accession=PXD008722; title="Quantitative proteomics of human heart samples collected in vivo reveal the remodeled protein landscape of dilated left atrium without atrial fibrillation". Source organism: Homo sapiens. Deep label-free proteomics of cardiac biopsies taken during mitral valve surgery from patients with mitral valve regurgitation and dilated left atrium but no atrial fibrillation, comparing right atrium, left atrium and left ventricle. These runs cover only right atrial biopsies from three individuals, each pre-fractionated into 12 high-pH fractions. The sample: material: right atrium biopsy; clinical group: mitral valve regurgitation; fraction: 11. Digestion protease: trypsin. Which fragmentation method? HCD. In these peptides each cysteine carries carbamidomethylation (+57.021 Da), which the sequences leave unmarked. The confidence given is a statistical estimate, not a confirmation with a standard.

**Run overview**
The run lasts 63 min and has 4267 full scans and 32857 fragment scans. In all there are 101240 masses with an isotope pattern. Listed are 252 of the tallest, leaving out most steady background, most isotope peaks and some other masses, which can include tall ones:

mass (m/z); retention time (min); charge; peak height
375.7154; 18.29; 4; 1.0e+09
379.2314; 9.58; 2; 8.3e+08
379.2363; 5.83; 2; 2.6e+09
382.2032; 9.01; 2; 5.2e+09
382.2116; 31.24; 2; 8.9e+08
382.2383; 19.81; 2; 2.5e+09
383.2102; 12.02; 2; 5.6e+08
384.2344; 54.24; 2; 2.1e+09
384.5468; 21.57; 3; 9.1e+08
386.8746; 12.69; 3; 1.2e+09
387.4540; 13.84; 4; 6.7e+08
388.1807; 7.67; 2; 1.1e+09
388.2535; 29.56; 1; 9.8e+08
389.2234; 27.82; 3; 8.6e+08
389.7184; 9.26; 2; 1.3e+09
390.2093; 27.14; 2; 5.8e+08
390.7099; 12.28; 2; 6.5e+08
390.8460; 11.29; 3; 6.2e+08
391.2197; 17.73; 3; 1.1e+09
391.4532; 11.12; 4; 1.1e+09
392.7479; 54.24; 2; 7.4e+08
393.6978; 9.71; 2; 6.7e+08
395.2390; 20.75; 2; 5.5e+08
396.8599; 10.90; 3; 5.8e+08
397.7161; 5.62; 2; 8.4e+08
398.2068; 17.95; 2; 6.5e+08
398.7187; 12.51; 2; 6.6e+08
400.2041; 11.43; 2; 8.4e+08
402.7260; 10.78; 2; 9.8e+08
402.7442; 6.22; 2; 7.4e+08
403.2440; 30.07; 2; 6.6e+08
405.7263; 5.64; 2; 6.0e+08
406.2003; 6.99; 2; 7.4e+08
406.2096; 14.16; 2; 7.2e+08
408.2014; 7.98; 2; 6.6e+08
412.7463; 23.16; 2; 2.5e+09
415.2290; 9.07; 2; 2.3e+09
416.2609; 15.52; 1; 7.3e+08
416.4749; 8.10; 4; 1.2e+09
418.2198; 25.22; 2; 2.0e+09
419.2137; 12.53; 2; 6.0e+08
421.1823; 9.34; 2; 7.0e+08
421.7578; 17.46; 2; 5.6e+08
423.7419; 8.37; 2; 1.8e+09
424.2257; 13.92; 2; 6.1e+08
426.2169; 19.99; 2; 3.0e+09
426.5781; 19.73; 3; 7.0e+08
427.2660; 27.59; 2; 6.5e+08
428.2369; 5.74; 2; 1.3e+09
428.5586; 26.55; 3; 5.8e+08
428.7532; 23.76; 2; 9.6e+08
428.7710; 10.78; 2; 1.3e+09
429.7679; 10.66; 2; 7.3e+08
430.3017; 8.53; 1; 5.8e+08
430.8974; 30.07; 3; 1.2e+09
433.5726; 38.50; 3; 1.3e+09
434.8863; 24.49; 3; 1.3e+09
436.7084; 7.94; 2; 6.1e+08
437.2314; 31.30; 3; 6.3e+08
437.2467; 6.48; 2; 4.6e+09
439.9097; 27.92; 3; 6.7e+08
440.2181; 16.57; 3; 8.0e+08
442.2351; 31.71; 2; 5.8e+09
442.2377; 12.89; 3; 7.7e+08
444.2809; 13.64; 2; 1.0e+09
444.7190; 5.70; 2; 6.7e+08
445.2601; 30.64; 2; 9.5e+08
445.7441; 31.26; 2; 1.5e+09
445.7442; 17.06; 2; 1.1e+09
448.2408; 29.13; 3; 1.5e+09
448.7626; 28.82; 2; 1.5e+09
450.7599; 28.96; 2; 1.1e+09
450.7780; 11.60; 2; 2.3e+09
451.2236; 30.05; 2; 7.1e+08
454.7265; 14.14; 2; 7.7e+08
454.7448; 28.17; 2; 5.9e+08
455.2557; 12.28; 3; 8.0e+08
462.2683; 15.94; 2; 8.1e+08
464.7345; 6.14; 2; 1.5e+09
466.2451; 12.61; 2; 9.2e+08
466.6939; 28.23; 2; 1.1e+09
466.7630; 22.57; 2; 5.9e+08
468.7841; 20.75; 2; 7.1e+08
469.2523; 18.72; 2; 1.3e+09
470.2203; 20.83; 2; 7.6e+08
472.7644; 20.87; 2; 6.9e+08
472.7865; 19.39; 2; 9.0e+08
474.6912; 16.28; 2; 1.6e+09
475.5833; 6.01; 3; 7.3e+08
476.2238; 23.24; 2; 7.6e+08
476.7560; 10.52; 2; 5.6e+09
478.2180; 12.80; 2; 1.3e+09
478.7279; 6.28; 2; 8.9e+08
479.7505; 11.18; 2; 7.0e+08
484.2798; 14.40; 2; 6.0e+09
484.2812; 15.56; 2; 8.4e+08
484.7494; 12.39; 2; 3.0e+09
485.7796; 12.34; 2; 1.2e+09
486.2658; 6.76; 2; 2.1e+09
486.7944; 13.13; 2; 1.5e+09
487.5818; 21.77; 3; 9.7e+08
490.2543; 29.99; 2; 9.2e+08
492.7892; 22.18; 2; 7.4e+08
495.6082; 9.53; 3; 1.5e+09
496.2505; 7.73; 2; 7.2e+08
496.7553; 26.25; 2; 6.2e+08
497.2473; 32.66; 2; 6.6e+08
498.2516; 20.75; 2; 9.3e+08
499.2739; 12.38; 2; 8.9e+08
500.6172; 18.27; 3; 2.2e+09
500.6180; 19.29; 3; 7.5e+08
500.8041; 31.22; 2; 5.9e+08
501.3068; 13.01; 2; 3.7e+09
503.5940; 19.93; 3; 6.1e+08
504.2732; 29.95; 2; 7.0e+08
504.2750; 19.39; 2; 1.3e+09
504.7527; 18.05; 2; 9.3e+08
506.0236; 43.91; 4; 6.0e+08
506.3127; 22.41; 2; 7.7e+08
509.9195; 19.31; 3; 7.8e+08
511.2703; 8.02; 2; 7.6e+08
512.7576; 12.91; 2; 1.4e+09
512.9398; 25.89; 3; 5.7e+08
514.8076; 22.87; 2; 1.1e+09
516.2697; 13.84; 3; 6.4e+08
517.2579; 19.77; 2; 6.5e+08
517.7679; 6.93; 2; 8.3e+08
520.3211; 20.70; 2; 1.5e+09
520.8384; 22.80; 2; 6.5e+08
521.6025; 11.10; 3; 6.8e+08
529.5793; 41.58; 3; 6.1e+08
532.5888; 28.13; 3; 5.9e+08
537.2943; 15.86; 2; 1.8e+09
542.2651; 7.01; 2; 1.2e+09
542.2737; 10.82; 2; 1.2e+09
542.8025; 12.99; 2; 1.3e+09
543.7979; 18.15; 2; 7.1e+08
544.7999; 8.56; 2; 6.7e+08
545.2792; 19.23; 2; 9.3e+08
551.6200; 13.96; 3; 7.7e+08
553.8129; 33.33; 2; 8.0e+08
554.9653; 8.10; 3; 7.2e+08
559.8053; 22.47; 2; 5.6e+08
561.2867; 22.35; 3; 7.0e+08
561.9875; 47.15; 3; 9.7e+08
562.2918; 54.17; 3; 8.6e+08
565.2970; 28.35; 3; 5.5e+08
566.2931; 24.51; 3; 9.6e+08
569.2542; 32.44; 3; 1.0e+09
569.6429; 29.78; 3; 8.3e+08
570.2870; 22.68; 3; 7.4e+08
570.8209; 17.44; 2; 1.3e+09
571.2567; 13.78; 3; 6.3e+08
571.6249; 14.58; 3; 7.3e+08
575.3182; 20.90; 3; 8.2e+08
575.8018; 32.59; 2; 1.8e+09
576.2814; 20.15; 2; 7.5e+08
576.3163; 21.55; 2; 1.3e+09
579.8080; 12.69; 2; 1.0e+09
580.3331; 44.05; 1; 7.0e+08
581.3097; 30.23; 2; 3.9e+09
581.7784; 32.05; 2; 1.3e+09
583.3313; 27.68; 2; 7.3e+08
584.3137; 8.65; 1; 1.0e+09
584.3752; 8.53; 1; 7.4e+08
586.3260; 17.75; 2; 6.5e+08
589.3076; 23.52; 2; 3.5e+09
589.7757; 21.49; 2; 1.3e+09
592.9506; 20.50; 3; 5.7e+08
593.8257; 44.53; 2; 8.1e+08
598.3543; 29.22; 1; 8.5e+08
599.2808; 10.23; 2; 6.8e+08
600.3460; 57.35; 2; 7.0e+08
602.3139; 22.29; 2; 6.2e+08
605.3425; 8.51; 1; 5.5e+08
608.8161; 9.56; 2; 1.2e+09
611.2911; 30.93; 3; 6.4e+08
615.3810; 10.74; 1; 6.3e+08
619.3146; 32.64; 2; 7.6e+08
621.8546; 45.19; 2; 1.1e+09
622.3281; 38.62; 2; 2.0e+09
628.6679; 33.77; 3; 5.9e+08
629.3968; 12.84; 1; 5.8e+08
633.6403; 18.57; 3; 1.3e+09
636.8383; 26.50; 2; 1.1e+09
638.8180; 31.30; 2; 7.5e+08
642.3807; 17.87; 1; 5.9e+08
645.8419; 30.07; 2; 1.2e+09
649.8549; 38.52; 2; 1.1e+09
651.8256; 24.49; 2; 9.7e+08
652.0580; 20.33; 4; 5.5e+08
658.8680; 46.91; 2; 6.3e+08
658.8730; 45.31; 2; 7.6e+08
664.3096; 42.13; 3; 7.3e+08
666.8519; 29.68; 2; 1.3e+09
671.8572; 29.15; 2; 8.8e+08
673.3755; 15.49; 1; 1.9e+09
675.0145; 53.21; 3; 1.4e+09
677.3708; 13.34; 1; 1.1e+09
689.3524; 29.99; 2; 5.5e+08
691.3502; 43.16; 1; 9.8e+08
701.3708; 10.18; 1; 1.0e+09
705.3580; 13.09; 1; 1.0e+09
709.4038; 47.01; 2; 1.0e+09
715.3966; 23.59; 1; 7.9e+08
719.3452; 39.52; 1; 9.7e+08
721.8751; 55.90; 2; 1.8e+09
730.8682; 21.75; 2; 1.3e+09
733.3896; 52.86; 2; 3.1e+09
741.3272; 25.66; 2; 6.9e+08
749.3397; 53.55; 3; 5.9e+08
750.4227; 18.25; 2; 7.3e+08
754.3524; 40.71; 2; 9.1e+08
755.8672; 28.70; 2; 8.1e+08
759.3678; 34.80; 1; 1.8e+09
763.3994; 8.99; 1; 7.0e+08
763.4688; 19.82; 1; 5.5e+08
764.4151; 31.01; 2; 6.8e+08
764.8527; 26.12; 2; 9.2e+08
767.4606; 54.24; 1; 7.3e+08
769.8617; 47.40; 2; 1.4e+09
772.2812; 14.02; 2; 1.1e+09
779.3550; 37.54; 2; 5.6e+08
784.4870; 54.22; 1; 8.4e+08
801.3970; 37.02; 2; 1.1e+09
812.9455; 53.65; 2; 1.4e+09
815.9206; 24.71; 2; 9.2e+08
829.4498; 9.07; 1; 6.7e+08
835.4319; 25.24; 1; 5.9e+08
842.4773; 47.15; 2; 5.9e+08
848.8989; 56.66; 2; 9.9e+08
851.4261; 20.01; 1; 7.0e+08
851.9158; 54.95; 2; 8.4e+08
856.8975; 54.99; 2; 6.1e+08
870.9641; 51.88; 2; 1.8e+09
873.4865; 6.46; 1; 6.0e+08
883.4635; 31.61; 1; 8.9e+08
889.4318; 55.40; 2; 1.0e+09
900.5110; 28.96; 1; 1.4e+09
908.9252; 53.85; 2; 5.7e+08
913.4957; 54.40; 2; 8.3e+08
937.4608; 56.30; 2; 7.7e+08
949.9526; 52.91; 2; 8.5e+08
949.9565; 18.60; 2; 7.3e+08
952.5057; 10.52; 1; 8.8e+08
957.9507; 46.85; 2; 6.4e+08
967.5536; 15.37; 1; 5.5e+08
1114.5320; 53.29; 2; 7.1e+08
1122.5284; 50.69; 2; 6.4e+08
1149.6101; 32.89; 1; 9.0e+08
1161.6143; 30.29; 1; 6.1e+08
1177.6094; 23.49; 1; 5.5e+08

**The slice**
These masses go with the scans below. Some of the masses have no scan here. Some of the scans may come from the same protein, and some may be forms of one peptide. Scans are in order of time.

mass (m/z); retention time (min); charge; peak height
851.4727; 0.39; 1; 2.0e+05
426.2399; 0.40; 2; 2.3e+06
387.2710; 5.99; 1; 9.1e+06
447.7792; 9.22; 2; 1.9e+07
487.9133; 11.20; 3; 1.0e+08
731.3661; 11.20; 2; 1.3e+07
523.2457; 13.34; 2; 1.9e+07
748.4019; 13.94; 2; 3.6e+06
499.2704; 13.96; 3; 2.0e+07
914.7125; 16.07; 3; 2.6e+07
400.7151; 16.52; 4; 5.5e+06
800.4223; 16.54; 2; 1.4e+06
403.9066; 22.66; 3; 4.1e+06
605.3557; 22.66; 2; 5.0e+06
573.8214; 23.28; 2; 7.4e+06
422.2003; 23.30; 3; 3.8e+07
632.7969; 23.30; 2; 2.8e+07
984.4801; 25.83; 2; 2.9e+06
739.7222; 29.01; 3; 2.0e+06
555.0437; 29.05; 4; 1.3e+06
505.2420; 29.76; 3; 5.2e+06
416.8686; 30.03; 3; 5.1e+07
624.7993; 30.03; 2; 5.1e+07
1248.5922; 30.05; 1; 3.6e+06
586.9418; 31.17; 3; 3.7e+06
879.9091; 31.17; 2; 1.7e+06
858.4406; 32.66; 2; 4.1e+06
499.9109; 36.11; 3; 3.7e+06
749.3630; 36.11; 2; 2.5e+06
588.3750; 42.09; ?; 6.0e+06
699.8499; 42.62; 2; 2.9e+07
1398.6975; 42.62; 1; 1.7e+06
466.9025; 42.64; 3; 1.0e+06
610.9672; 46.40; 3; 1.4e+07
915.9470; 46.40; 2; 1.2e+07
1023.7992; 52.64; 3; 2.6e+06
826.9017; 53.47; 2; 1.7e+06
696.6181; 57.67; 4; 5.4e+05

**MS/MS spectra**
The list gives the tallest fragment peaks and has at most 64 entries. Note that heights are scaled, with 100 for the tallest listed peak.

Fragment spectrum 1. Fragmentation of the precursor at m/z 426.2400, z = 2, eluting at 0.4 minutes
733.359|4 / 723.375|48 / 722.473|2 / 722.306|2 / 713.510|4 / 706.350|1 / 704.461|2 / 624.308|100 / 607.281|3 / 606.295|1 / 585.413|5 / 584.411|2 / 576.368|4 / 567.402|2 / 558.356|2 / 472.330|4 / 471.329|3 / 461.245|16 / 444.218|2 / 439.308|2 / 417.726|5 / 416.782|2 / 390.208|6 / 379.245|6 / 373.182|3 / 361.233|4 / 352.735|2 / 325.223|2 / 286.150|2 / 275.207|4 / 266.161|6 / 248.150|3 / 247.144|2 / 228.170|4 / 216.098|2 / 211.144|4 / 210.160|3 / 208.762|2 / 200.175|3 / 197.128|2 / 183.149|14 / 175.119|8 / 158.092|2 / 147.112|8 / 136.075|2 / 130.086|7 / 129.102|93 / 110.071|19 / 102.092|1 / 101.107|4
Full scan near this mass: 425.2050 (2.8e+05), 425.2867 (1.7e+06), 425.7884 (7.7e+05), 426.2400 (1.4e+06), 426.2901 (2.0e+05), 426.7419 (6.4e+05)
Peptide call: KVYASQR
Posterior probability: 99%
Fragment assignments:
101.11 a1
136.08 imm. Y
158.09 y1-NH3
175.12 y1
200.18 a2
210.16 b2-H2O
211.14 b2-NH3
216.10 int(SQ)
228.17 b2
286.15 y2-NH3
373.18 y3-NH3
390.21 y3
417.73 prec-NH3++
444.22 y4-NH3
461.25 y4
606.30 y5-H2O
607.28 y5-NH3
624.31 y5
706.35 y6-NH3
723.38 y6

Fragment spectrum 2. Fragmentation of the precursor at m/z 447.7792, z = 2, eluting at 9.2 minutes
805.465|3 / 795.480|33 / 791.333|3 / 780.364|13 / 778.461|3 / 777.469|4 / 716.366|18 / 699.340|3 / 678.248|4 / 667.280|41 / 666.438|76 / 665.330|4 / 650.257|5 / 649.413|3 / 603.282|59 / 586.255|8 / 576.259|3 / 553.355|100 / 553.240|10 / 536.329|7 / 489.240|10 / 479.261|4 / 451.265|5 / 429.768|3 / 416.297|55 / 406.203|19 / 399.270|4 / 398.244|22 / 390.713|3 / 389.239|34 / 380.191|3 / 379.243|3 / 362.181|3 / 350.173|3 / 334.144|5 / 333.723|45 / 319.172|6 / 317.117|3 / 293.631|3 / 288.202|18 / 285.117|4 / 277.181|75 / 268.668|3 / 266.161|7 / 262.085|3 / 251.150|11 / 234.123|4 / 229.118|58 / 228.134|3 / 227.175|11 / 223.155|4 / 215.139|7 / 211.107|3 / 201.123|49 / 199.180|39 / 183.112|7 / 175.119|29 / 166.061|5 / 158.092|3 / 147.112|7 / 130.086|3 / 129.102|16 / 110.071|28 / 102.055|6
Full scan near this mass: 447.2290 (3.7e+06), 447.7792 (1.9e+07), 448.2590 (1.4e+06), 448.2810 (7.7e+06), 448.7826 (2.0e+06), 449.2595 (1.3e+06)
Peptide call: VEIHKLR
Posterior probability: 99%
Fragment assignments:
102.06 imm. E
110.07 imm. H
158.09 y1-NH3
175.12 y1
201.12 a2
211.11 b2-H2O
223.16 int(IH-CO)
229.12 b2
251.15 int(IH)
266.16 int(HK)
268.67 y4-NH3++
277.18 y4++
288.20 y2
333.72 y5++
362.18 int(EIH-H2O)
379.24 int(IHK)
380.19 int(EIH)
389.24 y6-H2O++
398.24 y6++
399.27 y3-NH3
416.30 y3
451.27 a4
479.26 b4
536.33 y4-NH3
553.36 y4
649.41 y5-NH3
666.44 y5
777.47 y6-H2O
778.46 y6-NH3
795.48 y6

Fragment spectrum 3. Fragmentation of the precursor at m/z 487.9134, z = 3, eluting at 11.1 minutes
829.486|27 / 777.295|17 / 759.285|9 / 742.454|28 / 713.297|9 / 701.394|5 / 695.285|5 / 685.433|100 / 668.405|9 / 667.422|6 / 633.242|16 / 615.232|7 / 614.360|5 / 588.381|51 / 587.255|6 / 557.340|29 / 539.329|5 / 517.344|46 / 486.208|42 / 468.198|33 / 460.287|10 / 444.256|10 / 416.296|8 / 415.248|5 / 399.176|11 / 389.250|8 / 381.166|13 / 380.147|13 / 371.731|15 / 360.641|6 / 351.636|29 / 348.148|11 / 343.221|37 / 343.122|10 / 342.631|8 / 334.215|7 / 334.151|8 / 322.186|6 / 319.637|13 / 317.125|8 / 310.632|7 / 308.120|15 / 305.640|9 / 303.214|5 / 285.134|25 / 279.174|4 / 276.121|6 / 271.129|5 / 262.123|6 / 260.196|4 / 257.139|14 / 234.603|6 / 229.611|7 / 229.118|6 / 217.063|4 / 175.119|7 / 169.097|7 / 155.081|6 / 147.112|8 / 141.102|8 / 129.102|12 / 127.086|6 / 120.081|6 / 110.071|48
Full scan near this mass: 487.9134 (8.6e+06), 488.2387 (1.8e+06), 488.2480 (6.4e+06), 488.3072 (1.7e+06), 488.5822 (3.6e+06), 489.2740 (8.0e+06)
Peptide call: HFNSM(ox)SGPATLRK
Posterior probability: 99%
Fragment assignments:
110.07 imm. H
120.08 imm. F
127.09 int(GP-CO)
129.10 y1-H2O
141.10 int(PA-CO)
147.11 y1
155.08 int(GP)
169.10 int(PA)
234.60 b4-H2O++
257.14 a2
285.13 b2
303.21 y2
308.12 b5-H2O++
317.13 b5++
334.22 y6-H2O++
343.22 y6++
351.64 b6-H2O++
360.64 b6++
371.73 y7++
380.15 b7-H2O++
381.17 b3-H2O
399.18 b3
415.25 y8++
416.30 y3
468.20 b4-H2O
486.21 b4
517.34 y4
539.33 int(PATLR)
588.38 y5
615.23 b5-H2O
633.24 b5
667.42 y6-H2O
668.41 y6-NH3
685.43 y6
713.30 b7-CH4SO
742.45 y7
759.29 b7-H2O
777.30 b7
829.49 y8

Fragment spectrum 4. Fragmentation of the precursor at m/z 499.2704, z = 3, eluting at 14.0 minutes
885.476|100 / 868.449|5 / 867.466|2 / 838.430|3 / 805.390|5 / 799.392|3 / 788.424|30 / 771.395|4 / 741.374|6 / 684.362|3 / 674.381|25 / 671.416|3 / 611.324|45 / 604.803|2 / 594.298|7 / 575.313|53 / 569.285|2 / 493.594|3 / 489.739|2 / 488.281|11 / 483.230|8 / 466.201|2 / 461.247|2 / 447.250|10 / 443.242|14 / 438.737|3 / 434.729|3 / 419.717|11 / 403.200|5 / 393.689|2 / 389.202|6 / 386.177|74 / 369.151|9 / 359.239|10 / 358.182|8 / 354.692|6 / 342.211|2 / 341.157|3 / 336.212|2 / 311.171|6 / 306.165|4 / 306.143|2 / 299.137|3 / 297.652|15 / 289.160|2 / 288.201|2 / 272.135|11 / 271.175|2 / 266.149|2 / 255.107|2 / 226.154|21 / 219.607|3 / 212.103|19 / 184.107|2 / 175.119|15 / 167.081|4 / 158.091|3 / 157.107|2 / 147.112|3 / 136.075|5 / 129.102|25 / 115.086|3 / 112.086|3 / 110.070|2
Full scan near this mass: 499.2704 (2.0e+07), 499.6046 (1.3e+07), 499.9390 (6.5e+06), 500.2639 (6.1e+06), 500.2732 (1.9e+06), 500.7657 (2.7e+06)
Peptide call: RDNPKPNVSEALR
Posterior probability: 99%
Fragment assignments:
112.09 imm. R-NH3
157.11 y1-H2O
158.09 y1-NH3
175.12 y1
184.11 int(NP-CO)
212.10 int(NP)
226.15 int(PK)
255.11 b2-NH3
271.18 y2-NH3
272.14 b2
288.20 y2
297.65 b5-NH3++
306.17 b5++
311.17 int(PNV)
342.21 y3-NH3
354.69 b6++
358.18 a3
359.24 y3
369.15 b3-NH3
386.18 b3
403.20 b7-NH3++
434.73 y8-NH3++
443.24 y8++
461.25 b8++
466.20 b4-NH3
483.23 b4
488.28 y4
493.59 prec-NH3+++
569.29 b10++
575.31 y5
594.30 b5-NH3
604.80 b11++
611.32 b5
674.38 y6
771.40 y7-NH3
788.42 y7
805.39 b7-NH3
867.47 y8-H2O
868.45 y8-NH3
885.48 y8

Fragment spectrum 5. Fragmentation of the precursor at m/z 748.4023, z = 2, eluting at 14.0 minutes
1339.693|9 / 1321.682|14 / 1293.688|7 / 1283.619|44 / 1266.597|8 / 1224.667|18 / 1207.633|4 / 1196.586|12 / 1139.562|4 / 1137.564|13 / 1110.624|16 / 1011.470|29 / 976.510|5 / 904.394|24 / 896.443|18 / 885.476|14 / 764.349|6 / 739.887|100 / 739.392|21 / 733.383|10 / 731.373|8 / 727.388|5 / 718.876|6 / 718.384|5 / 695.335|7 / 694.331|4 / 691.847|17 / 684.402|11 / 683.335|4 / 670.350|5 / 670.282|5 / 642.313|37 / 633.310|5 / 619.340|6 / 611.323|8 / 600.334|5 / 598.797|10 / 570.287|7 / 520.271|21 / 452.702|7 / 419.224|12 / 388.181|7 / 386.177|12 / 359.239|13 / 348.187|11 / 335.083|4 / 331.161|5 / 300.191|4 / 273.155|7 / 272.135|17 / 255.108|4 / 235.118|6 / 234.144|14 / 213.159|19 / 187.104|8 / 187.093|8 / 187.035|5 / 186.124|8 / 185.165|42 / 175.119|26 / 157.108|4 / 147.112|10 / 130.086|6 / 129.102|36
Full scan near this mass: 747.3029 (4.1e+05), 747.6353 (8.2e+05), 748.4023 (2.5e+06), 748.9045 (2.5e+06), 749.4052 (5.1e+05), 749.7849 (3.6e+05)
The same neutral mass as scan 4, in a different charge state and at about the same time. Shared peaks include scan 4's b2, b3, b5, y1, y3 and y8.
Peptide call: RDNPKPNVSEALR
Posterior probability: 99%
Fragment assignments:
157.11 y1-H2O
175.12 y1
255.11 b2-NH3
272.14 b2
359.24 y3
386.18 b3
611.32 b5
670.35 y12++
739.39 prec-H2O++
739.89 prec-NH3++
885.48 y8
1110.62 y10
1137.56 b10
1207.63 y11-NH3
1224.67 y11
1293.69 a12
1321.68 b12
1339.69 y12
Probably mixed in: IVSGKDYNVTANSK, 2+, precursor 748.39. Ions: y1 147.11, b2 213.16, y2 234.14, b3 300.19, y3 348.19, y4 419.22, y5 520.27, b6 600.33, y6 619.34, y7 733.38, y8 896.44, b9 976.51, y9 1011.47, y10 1139.56, y11 1196.59, y12 1283.62

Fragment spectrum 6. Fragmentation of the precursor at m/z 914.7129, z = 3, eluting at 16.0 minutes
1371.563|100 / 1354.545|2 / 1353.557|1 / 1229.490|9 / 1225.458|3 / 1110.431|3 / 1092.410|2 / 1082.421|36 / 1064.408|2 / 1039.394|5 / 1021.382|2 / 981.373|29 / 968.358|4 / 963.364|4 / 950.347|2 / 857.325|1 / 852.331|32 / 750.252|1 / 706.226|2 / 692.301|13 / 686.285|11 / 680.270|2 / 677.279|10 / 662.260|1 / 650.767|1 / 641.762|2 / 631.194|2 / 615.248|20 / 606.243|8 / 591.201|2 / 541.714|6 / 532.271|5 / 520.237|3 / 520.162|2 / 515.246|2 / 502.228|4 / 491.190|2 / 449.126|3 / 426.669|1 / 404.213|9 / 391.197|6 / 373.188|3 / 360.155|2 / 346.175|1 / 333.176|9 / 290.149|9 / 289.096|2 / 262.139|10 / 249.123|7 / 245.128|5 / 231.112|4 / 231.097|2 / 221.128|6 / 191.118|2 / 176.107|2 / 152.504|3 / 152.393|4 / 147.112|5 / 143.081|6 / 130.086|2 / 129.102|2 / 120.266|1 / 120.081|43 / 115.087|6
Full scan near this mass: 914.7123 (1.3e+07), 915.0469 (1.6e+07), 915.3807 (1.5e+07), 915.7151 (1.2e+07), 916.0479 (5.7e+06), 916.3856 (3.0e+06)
Peptide call: no confident match

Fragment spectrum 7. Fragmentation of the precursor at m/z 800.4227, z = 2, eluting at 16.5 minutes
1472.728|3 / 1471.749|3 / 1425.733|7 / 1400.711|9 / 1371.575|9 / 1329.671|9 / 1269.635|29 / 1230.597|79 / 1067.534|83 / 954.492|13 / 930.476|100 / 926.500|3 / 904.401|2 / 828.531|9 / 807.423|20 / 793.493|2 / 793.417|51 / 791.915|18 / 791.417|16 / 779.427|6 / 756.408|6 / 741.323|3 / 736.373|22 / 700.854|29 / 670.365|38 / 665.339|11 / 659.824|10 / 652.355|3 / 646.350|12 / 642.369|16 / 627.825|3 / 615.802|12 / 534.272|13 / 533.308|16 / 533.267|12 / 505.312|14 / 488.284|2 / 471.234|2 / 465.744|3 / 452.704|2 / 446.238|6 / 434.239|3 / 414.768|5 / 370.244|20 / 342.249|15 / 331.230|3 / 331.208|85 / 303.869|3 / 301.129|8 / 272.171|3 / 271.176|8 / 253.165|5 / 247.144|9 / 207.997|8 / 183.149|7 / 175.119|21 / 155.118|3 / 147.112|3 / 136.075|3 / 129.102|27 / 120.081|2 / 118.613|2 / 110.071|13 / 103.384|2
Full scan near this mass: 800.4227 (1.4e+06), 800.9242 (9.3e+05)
Peptide call: KAAVYHHFISDGVR
Posterior probability: 99%
Fragment assignments:
110.07 imm. H
120.08 imm. F
136.08 imm. Y
175.12 y1
253.17 b3-H2O
271.18 b3
301.13 int(YH)
331.21 y3
342.25 a4
370.24 b4
446.24 y4
465.74 y8++
471.23 int(AVYH)
505.31 a5
533.27 y5
533.31 b5
534.27 y9++
615.80 y10++
642.37 a6
646.35 y6
652.36 b6-H2O
665.34 y11++
670.37 b6
700.85 y12++
736.37 y13++
779.43 a7
791.42 prec-H2O++
791.92 prec-NH3++
793.42 y7
807.42 b7
926.50 a8
930.48 y8
954.49 b8
1067.53 y9
1230.60 y10
1269.64 b11
1329.67 y11
1400.71 y12
1425.73 b13
1471.75 y13

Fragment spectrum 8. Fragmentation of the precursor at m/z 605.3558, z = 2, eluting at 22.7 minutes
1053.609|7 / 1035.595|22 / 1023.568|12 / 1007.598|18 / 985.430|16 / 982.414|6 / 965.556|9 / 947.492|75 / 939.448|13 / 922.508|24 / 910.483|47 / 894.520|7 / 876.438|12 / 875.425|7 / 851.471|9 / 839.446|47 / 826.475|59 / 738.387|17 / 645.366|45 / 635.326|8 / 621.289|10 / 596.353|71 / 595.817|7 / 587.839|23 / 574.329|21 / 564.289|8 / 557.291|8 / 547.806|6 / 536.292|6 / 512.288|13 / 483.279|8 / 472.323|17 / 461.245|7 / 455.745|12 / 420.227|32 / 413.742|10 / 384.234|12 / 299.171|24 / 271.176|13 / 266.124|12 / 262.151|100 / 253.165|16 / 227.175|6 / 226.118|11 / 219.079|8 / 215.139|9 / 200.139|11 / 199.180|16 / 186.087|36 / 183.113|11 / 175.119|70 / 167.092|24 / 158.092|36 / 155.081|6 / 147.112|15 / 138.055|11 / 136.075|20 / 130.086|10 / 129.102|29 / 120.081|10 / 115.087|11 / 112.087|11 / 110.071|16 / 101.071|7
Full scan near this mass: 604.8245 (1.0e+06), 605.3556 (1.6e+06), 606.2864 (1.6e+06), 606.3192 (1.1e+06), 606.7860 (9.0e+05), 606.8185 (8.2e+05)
Peptide call: QVRPQELALR
Posterior probability: 99%
Fragment assignments:
101.07 a1
112.09 imm. R-NH3
158.09 y1-NH3
175.12 y1
200.14 a2
271.18 y2-NH3
384.23 b3
413.74 y7++
472.32 y4
483.28 y8-NH3++
596.35 prec-H2O++
738.39 b6
826.48 y7
851.47 b7
922.51 b8
965.56 y8-NH3
1007.60 a9
1035.60 b9

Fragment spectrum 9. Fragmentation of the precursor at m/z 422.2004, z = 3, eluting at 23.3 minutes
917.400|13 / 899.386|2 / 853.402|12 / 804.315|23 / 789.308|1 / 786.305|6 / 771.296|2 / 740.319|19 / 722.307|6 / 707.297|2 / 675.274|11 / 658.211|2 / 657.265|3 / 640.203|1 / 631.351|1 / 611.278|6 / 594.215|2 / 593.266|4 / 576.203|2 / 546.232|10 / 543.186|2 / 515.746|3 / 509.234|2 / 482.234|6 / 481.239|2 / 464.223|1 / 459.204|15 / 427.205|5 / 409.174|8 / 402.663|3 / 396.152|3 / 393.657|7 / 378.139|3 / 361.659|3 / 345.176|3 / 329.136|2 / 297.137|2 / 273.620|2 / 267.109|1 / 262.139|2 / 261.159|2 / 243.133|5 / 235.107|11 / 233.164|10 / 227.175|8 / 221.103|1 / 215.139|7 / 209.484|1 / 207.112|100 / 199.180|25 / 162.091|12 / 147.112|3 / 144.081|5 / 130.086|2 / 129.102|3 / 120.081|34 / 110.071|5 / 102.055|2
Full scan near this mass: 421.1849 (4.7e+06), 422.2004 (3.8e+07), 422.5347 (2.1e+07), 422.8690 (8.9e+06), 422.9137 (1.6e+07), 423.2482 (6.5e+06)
Peptide call: SFILEEHM(ox)DK
Posterior probability: 99%
Fragment assignments:
102.06 imm. E
110.07 imm. H
120.08 imm. F
129.10 y1-H2O
130.09 y1-NH3
147.11 y1
199.18 int(IL-CO)
207.11 a2
215.14 int(LE-CO)
227.18 int(IL)
233.16 int(FI-CO)
235.11 b2
243.13 int(LE)
261.16 int(FI)
262.14 y2
267.11 int(EH)
273.62 y4++
329.14 y5-H2O++
345.18 y3-CH4SO
378.14 int(EEH-H2O)
393.66 y6-H2O++
396.15 int(EEH)
402.66 y6++
409.17 y3
427.21 y7-CH4SO++
459.20 y7++
482.23 y4-CH4SO
509.23 int(LEEH)
515.75 y8++
543.19 int(EEHM(ox))
546.23 y4
611.28 y5-CH4SO
657.27 y5-H2O
675.27 y5
740.32 y6-CH4SO
786.31 y6-H2O
804.32 y6
853.40 y7-CH4SO
899.39 y7-H2O
917.40 y7

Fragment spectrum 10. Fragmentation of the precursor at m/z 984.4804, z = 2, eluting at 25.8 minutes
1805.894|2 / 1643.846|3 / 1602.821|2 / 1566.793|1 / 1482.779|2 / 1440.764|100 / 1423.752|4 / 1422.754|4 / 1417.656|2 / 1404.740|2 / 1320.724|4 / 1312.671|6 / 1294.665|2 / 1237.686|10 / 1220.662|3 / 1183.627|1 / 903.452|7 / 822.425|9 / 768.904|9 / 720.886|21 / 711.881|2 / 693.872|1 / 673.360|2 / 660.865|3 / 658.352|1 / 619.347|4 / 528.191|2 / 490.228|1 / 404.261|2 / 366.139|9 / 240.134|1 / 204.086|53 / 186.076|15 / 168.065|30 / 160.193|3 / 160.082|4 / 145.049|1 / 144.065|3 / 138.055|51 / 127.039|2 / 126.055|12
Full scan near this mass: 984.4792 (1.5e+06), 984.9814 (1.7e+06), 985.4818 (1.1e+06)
Peptide call: unknown

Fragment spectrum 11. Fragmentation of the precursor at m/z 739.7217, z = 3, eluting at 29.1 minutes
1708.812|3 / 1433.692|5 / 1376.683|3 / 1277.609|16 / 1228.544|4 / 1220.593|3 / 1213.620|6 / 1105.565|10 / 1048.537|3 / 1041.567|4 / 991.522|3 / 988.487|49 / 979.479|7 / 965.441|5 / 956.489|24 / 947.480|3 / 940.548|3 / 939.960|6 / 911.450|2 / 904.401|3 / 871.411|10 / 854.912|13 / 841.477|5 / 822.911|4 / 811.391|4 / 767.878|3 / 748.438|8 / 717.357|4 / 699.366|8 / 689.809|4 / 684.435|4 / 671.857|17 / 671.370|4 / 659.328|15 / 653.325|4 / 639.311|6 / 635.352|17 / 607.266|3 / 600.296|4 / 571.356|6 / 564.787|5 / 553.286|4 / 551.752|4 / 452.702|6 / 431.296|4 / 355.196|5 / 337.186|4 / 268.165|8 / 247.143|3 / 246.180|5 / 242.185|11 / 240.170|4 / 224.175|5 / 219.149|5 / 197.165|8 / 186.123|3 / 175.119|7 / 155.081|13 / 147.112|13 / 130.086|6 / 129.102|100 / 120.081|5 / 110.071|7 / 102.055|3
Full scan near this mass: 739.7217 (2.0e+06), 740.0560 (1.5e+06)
Peptide call: KIPGISSTGVGDGGNELGM(ox)GKVK
Posterior probability: 99%
Fragment assignments:
102.06 imm. E
129.10 y1-H2O
130.09 y1-NH3
147.11 y1
155.08 int(PG)
186.12 int(GK)
224.18 b2-H2O
242.19 b2
246.18 y2
268.17 int(IPG)
355.20 int(PGIS)
431.30 y4
553.29 y11++
571.36 y6-CH4SO
635.35 y6
639.31 y13++
659.33 y21+++
684.44 y7-CH4SO
717.36 y15++
748.44 y7
767.88 y16++
811.39 y17++
822.91 y18-CH4SO++
841.48 b9
854.91 y18++
911.45 y19++
939.96 y20++
940.55 b10
956.49 y21-CH4SO++
979.48 y21-H2O++
988.49 y21++
991.52 y9
1041.57 y11-CH4SO
1048.54 y10
1105.57 y11
1213.62 y13-CH4SO
1220.59 y12
1277.61 y13
1376.68 y14
1433.69 y15
1708.81 y18

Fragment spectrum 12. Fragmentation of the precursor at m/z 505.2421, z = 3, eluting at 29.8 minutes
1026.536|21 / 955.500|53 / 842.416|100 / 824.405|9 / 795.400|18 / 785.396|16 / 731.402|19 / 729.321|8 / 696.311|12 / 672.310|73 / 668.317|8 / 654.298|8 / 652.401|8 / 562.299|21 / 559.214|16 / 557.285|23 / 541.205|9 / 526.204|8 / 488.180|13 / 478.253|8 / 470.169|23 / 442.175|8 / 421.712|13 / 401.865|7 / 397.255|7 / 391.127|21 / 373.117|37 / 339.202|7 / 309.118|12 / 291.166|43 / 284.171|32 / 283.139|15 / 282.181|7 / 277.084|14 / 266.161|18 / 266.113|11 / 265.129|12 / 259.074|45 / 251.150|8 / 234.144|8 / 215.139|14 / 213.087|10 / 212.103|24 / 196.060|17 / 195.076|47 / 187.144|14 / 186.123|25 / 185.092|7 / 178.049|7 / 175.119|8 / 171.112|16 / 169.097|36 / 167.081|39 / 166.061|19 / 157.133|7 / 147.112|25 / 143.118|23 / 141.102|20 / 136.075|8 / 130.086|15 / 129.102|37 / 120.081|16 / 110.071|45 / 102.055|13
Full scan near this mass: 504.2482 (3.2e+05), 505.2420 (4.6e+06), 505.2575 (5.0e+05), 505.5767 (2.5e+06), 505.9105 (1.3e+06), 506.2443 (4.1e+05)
Peptide call: EM(ox)NPALGIDCLHK
Posterior probability: 99%
Fragment assignments:
102.06 a1
110.07 imm. H
129.10 y1-H2O
130.09 y1-NH3
141.10 int(PA-CO)
143.12 int(LG-CO)
147.11 y1
169.10 int(PA)
171.11 int(LG)
212.10 int(NP)
213.09 b2-CH4SO
251.15 int(LH)
259.07 b2-H2O
266.16 y2-H2O
277.08 b2
282.18 int(PAL)
283.14 int(NPA)
284.17 y2
339.20 int(PALG)
373.12 b3-H2O
391.13 b3
397.26 y3
421.71 y7++
470.17 b4-H2O
478.25 y8++
488.18 b4
526.20 int(DCLH)
541.21 b5-H2O
557.29 y4
559.21 b5
562.30 y10++
729.32 b7
785.40 y6
955.50 y8
1026.54 y9

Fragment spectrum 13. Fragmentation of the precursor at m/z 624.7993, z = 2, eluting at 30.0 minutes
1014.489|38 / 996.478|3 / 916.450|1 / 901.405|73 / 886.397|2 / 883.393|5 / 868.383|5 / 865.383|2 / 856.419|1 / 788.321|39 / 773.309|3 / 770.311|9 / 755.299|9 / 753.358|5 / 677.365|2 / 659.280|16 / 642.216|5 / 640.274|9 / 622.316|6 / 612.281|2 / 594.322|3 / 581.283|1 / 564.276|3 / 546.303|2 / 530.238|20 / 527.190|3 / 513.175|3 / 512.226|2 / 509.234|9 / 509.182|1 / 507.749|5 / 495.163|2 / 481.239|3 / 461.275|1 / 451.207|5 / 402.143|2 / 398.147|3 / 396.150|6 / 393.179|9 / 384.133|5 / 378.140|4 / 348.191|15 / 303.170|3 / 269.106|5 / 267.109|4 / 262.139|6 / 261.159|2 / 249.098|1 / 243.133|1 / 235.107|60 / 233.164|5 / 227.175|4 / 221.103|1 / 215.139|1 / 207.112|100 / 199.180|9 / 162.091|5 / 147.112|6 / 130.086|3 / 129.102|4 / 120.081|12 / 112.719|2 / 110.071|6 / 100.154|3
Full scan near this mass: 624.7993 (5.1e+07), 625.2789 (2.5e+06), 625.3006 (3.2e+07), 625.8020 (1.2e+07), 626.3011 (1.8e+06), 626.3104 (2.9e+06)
Compared with scan 9, the neutral mass is about 16.00 Da lighter. The peaks in common include that scan's b2, y1 and y2. Shifted by that mass: that scan's y3 to 393.18, y4 to 530.24, y5 to 659.28, y6 to 788.32, y7 to 901.41.
Peptide call: SFILEEHMDK
Posterior probability: 99%
Fragment assignments:
110.07 imm. H
120.08 imm. F
129.10 y1-H2O
130.09 y1-NH3
147.11 y1
199.18 int(IL-CO)
207.11 a2
215.14 int(LE-CO)
227.18 int(IL)
233.16 int(FI-CO)
235.11 b2
243.13 int(LE)
249.10 int(EH-H2O)
261.16 int(FI)
262.14 y2
267.11 int(EH)
269.11 int(HM)
348.19 b3
378.14 int(EEH-H2O)
384.13 int(HMD)
393.18 y3
396.15 int(EEH)
398.15 int(EHM)
451.21 y7++
461.28 b4
507.75 y8++
509.23 int(LEEH)
512.23 y4-H2O
513.18 int(EHMD)
527.19 int(EEHM)
530.24 y4
581.28 y9++
659.28 y5
770.31 y6-H2O
788.32 y6
856.42 b7
883.39 y7-H2O
901.41 y7
996.48 y8-H2O
1014.49 y8

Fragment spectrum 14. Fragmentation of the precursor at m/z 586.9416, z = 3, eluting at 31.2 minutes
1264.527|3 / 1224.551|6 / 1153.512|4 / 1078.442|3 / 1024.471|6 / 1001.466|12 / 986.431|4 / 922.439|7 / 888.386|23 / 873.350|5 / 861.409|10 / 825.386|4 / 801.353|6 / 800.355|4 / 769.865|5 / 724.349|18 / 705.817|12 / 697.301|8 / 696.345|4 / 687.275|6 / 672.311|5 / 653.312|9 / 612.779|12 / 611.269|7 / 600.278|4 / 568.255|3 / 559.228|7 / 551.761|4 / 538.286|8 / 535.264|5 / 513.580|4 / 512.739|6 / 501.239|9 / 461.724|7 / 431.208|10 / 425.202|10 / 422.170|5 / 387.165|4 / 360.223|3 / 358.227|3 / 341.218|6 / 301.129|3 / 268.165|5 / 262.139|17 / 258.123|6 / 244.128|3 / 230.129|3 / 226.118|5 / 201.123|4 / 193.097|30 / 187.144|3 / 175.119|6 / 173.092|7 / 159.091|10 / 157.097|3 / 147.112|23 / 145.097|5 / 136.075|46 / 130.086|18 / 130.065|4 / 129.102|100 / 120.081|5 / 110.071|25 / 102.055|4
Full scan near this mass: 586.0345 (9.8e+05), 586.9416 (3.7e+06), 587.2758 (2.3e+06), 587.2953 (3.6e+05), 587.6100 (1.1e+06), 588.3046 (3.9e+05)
Peptide call: GYKWAEYHADIYDK
Posterior probability: 99%
Fragment assignments:
102.06 imm. E
110.07 imm. H
129.10 y1-H2O
130.09 y1-NH3
136.08 imm. Y
147.11 y1
159.09 imm. W
193.10 a2
230.13 int(WA-CO)
244.13 y2-H2O
258.12 int(WA)
262.14 y2
301.13 int(YH)
387.17 int(WAE)
425.20 y3
431.21 y7++
512.74 y8++
513.58 y12+++
535.26 b4
538.29 y4
568.26 y9-H2O++
611.27 b10++
612.78 y10++
653.31 y5
697.30 y11-NH3++
705.82 y11++
724.35 y6
769.87 y12++
861.41 y7
1024.47 y8
1153.51 y9
1224.55 y10

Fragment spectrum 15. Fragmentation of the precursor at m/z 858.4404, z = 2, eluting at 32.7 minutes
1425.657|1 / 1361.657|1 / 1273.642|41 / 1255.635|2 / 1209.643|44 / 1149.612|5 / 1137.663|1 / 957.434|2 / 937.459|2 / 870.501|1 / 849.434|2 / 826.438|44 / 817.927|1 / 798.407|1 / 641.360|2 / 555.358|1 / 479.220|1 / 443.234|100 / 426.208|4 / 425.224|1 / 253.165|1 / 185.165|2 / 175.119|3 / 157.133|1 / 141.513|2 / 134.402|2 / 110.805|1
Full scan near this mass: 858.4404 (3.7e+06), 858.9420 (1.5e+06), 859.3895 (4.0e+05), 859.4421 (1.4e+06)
Peptide call: IRELESM(ox)IGIDPGNR
Posterior probability: 60%
Runners-up: anything else, 40%
Fragment assignments:
175.12 y1
253.17 b2-NH3
425.22 y4-H2O
426.21 y4-NH3
443.23 y4
641.36 b5
826.44 prec-CH4SO++
849.43 prec-H2O++
1209.64 b11-CH4SO
1255.64 b11-H2O
1273.64 b11

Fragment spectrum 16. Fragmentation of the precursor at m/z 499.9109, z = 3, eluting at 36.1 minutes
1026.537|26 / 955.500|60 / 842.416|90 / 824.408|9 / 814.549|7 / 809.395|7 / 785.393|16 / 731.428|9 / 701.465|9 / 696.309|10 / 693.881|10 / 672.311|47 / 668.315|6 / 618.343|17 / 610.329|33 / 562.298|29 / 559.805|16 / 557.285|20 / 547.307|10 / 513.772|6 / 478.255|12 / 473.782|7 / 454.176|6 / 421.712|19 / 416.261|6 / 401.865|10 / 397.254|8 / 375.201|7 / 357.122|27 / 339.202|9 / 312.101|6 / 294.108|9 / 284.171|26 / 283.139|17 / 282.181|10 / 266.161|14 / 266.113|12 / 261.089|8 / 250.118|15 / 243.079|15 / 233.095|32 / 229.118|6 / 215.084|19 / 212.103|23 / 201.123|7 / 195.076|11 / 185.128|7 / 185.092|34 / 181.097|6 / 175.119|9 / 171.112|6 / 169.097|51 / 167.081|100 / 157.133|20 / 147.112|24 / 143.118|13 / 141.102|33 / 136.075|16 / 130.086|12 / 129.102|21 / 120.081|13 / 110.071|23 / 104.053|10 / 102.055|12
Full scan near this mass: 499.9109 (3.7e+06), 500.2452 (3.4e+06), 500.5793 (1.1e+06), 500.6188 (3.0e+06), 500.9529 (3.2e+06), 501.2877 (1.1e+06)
Relative to scan 12, this peptide measures about 15.99 Da lighter. Shared peaks include that scan's y3, y4, y6, y7++, y8, y8++, y9 and y10++. Shifted by that mass: scan 12's b2 to 261.09.
Peptide call: EMNPALGIDCLHK
Posterior probability: 99%
Fragment assignments:
102.06 a1
104.05 imm. M
110.07 imm. H
129.10 y1-H2O
130.09 y1-NH3
141.10 int(PA-CO)
143.12 int(LG-CO)
147.11 y1
157.13 int(AL-CO)
169.10 int(PA)
171.11 int(LG)
185.13 int(AL)
201.12 int(ID-CO)
212.10 int(NP)
229.12 int(ID)
233.10 a2
243.08 b2-H2O
261.09 b2
266.16 y2-H2O
282.18 int(PAL)
283.14 int(NPA)
284.17 y2
339.20 int(PALG)
357.12 b3-H2O
375.20 y10+++
397.25 y3
421.71 y7++
454.18 b4-H2O
478.26 y8++
513.77 y9++
557.29 y4
562.30 y10++
672.31 y5
785.39 y6
824.41 y7-H2O
842.42 y7
955.50 y8
1026.54 y9

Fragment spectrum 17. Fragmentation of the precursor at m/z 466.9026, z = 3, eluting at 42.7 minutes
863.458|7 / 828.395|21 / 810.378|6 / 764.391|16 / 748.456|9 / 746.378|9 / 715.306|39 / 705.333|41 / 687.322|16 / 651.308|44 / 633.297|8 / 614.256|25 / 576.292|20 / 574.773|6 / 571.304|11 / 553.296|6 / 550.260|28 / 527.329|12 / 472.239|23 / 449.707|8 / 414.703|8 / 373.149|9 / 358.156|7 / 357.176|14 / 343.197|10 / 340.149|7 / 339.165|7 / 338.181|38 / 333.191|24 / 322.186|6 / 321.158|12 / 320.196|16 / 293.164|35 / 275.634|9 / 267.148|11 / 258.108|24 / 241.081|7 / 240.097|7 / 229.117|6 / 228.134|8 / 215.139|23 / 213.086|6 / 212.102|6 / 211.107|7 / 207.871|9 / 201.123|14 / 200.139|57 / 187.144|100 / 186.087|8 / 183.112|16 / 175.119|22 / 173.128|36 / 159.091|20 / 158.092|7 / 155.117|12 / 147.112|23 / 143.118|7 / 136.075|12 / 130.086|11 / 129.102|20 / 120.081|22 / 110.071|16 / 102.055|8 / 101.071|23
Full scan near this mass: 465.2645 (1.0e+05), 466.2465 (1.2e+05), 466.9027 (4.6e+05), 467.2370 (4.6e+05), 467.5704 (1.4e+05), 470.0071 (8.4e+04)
Peptide call: TLQEVLTM(ox)EYR
Posterior probability: 99%
Fragment assignments:
101.07 imm. Q
102.06 imm. E
136.08 imm. Y
158.09 y1-NH3
175.12 y1
187.14 a2
215.14 b2
321.16 y2-NH3
338.18 y2
339.17 int(QEV-H2O)
343.20 b3
357.18 int(QEV)
358.16 y5++
414.70 y6++
472.24 b4
550.26 y4-CH4SO
553.30 b5-H2O
571.30 b5
614.26 y4
651.31 y5-CH4SO
715.31 y5
764.39 y6-CH4SO
810.38 y6-H2O
828.40 y6
863.46 y7-CH4SO

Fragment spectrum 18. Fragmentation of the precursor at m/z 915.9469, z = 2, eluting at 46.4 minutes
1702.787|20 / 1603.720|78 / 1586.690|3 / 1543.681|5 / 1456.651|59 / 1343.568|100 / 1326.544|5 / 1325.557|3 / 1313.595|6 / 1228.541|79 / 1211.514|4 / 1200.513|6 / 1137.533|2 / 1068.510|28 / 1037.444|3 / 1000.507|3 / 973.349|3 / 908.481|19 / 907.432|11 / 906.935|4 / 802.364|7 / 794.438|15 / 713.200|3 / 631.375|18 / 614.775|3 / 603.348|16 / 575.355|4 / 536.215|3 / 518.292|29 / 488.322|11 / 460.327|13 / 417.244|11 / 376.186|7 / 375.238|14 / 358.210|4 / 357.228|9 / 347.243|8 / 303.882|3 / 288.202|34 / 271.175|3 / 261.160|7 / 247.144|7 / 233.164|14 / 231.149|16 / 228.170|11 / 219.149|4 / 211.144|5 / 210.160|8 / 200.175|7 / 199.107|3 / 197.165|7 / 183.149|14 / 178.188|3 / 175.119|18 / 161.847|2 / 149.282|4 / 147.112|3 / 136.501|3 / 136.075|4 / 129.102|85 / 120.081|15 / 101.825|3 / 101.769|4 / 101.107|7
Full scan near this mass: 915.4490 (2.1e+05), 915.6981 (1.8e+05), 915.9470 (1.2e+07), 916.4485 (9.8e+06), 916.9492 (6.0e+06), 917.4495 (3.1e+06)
Peptide call: KVFLDCCNYITELR
Posterior probability: 99%
Fragment assignments:
101.11 a1
120.08 imm. F
136.08 imm. Y
175.12 y1
200.18 a2
210.16 b2-H2O
211.14 b2-NH3
219.15 int(VF-CO)
228.17 b2
233.16 int(FL-CO)
247.14 int(VF)
261.16 int(FL)
271.18 y2-NH3
288.20 y2
347.24 a3
357.23 b3-H2O
358.21 b3-NH3
375.24 b3
376.19 int(FLD)
417.24 y3
460.33 a4
488.32 b4
518.29 y4
536.22 int(FLDC)
575.36 a5
603.35 b5
614.78 y9++
631.38 y5
794.44 y6
802.36 y12++
906.94 prec-H2O++
907.43 prec-NH3++
908.48 y7
1037.44 b8
1068.51 y8
1200.51 b9
1211.51 y9-NH3
1228.54 y9
1313.60 b10
1325.56 y10-H2O
1326.54 y10-NH3
1343.57 y10
1456.65 y11
1543.68 b12
1586.69 y12-NH3
1603.72 y12
1702.79 y13

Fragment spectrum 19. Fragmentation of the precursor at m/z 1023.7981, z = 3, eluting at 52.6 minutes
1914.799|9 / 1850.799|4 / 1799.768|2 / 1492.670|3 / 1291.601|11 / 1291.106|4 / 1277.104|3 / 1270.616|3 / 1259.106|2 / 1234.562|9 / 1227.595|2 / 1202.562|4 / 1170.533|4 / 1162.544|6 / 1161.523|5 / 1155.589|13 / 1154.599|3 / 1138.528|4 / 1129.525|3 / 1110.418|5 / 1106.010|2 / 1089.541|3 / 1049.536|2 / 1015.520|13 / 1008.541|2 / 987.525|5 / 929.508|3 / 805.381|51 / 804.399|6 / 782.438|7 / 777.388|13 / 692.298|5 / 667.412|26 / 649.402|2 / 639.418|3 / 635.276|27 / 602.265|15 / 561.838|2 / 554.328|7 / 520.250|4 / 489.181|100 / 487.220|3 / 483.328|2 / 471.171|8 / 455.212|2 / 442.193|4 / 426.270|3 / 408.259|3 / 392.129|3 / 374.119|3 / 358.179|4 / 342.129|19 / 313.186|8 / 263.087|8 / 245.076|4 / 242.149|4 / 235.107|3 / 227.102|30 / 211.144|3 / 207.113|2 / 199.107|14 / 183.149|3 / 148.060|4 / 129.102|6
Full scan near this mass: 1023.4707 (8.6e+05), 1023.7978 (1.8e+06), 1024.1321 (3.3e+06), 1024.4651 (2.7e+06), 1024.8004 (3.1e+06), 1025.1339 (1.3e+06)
Peptide call: YREAN(deam)GLPIM(ox)ESNCFDPSKIQLPEDE
Posterior probability: 99%
Fragment assignments:
148.06 y1
183.15 int(LP-CO)
199.11 int(PE-CO)
211.14 int(LP)
227.10 int(PE)
242.15 int(IQ)
245.08 y2-H2O
263.09 y2
313.19 int(PSK)
342.13 int(PED)
358.18 int(PIM(ox))
374.12 y3-H2O
392.13 y3
426.27 int(PSKI)
455.21 int(LPED)
471.17 y4-H2O
483.33 int(KIQL)
487.22 int(PIM(ox)E)
489.18 y4
520.25 b4
554.33 int(PSKIQ)
602.27 y5
635.28 b5
667.41 int(PSKIQL)
692.30 b6
777.39 a7
805.38 b7
987.53 a9
1015.52 b9
1155.59 y10
1161.52 b20-H2O++
1162.54 b10
1170.53 b20++
1227.60 b11-CH4SO
1234.56 b21++
1270.62 y11
1291.11 b22++
1291.60 b11
1492.67 b13
1799.77 b15
1850.80 b16-CH4SO
1914.80 b16

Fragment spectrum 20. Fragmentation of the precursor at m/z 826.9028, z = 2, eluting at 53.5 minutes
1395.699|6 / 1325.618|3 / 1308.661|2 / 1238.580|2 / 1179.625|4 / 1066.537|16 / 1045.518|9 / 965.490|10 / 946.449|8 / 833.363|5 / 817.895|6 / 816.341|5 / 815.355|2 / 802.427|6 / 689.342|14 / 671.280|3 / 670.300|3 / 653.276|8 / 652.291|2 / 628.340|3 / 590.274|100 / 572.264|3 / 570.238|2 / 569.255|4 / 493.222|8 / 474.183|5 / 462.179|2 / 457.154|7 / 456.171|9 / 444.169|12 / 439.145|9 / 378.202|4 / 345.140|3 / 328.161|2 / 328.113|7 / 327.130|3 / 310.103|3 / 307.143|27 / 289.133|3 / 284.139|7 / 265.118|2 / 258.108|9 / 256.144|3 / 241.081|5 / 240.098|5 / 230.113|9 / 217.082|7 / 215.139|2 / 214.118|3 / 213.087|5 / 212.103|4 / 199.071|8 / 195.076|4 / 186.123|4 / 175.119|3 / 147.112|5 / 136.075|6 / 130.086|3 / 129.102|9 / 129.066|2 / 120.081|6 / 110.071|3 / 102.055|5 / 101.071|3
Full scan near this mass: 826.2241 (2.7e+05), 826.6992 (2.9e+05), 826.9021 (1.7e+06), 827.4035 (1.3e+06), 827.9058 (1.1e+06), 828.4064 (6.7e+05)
Peptide call: QESEITYLVPWCK
Posterior probability: 99%
Fragment assignments:
101.07 a1
102.06 imm. E
129.10 y1-H2O
130.09 y1-NH3
136.08 imm. Y
147.11 y1
199.07 int(ES-H2O)
215.14 int(IT)
217.08 int(ES)
230.11 a2
240.10 b2-H2O
241.08 b2-NH3
256.14 int(PW-CO)
258.11 b2
265.12 int(TY)
284.14 int(PW)
289.13 y2-H2O
307.14 y2
327.13 b3-H2O
328.11 b3-NH3
345.14 b3
378.20 int(ITY)
444.17 int(PWC)
456.17 b4-H2O
457.15 b4-NH3
474.18 b4
493.22 y3
569.26 b5-H2O
570.24 b5-NH3
572.26 y4-H2O
590.27 y4
670.30 b6-H2O
671.28 b6-NH3
689.34 y5
802.43 y6
817.90 prec-H2O++
833.36 b7-H2O
946.45 b8-H2O
965.49 y7
1045.52 b9-H2O
1066.54 y8
1179.63 y9
1308.66 y10
1395.70 y11

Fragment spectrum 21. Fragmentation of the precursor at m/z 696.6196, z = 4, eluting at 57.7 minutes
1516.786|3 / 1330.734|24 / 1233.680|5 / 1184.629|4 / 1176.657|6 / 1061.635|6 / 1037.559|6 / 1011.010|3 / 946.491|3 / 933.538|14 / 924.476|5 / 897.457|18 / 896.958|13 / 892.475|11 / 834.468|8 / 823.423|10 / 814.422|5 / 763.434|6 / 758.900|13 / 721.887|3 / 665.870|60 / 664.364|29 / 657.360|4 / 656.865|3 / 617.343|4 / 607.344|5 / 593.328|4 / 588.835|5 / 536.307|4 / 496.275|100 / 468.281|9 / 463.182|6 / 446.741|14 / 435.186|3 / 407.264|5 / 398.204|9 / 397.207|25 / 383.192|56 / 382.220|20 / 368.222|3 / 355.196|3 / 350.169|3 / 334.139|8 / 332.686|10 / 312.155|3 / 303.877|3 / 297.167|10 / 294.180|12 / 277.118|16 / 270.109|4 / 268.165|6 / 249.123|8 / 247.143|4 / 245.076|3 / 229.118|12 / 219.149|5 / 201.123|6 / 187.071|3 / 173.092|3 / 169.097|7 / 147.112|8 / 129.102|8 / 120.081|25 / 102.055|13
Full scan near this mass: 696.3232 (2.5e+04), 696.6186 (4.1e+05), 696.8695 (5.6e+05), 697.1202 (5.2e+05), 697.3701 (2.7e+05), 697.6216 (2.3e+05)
Peptide call: no peptide assigned

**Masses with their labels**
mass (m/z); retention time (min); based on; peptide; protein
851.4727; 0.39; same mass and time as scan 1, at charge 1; KVYASQR; RPL4
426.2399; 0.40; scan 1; KVYASQR; RPL4
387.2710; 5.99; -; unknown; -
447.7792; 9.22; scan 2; VEIHKLR; TAX1BP3
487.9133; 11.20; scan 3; HFNSM(ox)SGPATLRK; ACOT9
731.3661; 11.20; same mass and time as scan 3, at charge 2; HFNSM(ox)SGPATLRK; ACOT9
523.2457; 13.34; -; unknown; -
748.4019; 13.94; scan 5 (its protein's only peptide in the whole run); RDNPKPNVSEALR; KGD4 (rests on one peptide)
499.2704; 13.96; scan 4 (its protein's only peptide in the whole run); RDNPKPNVSEALR; KGD4 (rests on one peptide)
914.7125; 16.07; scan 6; unknown; -
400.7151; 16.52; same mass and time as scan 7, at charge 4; KAAVYHHFISDGVR; C3
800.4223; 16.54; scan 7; KAAVYHHFISDGVR; C3
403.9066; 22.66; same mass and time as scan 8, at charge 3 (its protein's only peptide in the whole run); QVRPQELALR; YAP1 (rests on one peptide)
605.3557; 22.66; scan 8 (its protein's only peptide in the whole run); QVRPQELALR; YAP1 (rests on one peptide)
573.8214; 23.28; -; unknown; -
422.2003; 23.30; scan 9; SFILEEHM(ox)DK; HIBCH
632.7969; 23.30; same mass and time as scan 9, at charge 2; SFILEEHM(ox)DK; HIBCH
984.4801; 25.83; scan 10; unknown; -
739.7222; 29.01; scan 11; KIPGISSTGVGDGGNELGM(ox)GKVK; DGLUCY
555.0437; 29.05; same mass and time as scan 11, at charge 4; KIPGISSTGVGDGGNELGM(ox)GKVK; DGLUCY
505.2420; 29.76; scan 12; EM(ox)NPALGIDCLHK; CCT5
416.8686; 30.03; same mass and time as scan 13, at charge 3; SFILEEHMDK; HIBCH
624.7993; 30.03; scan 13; SFILEEHMDK; HIBCH
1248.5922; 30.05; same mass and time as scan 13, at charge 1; SFILEEHMDK; HIBCH
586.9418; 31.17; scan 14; GYKWAEYHADIYDK; PHPT1
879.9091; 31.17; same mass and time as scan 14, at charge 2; GYKWAEYHADIYDK; PHPT1
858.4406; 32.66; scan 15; IRELESM(ox)IGIDPGNR (uncertain); DGLUCY, if the peptide is right
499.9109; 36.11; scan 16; EMNPALGIDCLHK; CCT5
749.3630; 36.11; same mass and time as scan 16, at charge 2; EMNPALGIDCLHK; CCT5
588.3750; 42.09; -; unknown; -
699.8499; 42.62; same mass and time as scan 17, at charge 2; TLQEVLTM(ox)EYR; HIBCH
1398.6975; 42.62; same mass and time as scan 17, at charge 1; TLQEVLTM(ox)EYR; HIBCH
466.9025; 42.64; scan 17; TLQEVLTM(ox)EYR; HIBCH
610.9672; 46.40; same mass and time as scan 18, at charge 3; KVFLDCCNYITELR; C3
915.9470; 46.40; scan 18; KVFLDCCNYITELR; C3
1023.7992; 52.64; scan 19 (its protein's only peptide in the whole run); YREAN(deam)GLPIM(ox)ESNCFDPSKIQLPEDE; NDUFB11 (rests on one peptide)
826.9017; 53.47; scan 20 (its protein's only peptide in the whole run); QESEITYLVPWCK; NIPSNAP3A (rests on one peptide)
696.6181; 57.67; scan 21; unknown; -

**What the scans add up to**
- Scans 7 and 18: 2 peptides of Complement C3 (C3, P01024). These scans cover residues 722-735 and 913-926 of its 1663 residues.
- Scans 9, 13 and 17: 2 peptides of 3-hydroxyisobutyryl-CoA hydrolase, mitochondrial (HIBCH, Q6NVY1). These scans cover residues 258-267 and 321-331 of its 386 residues.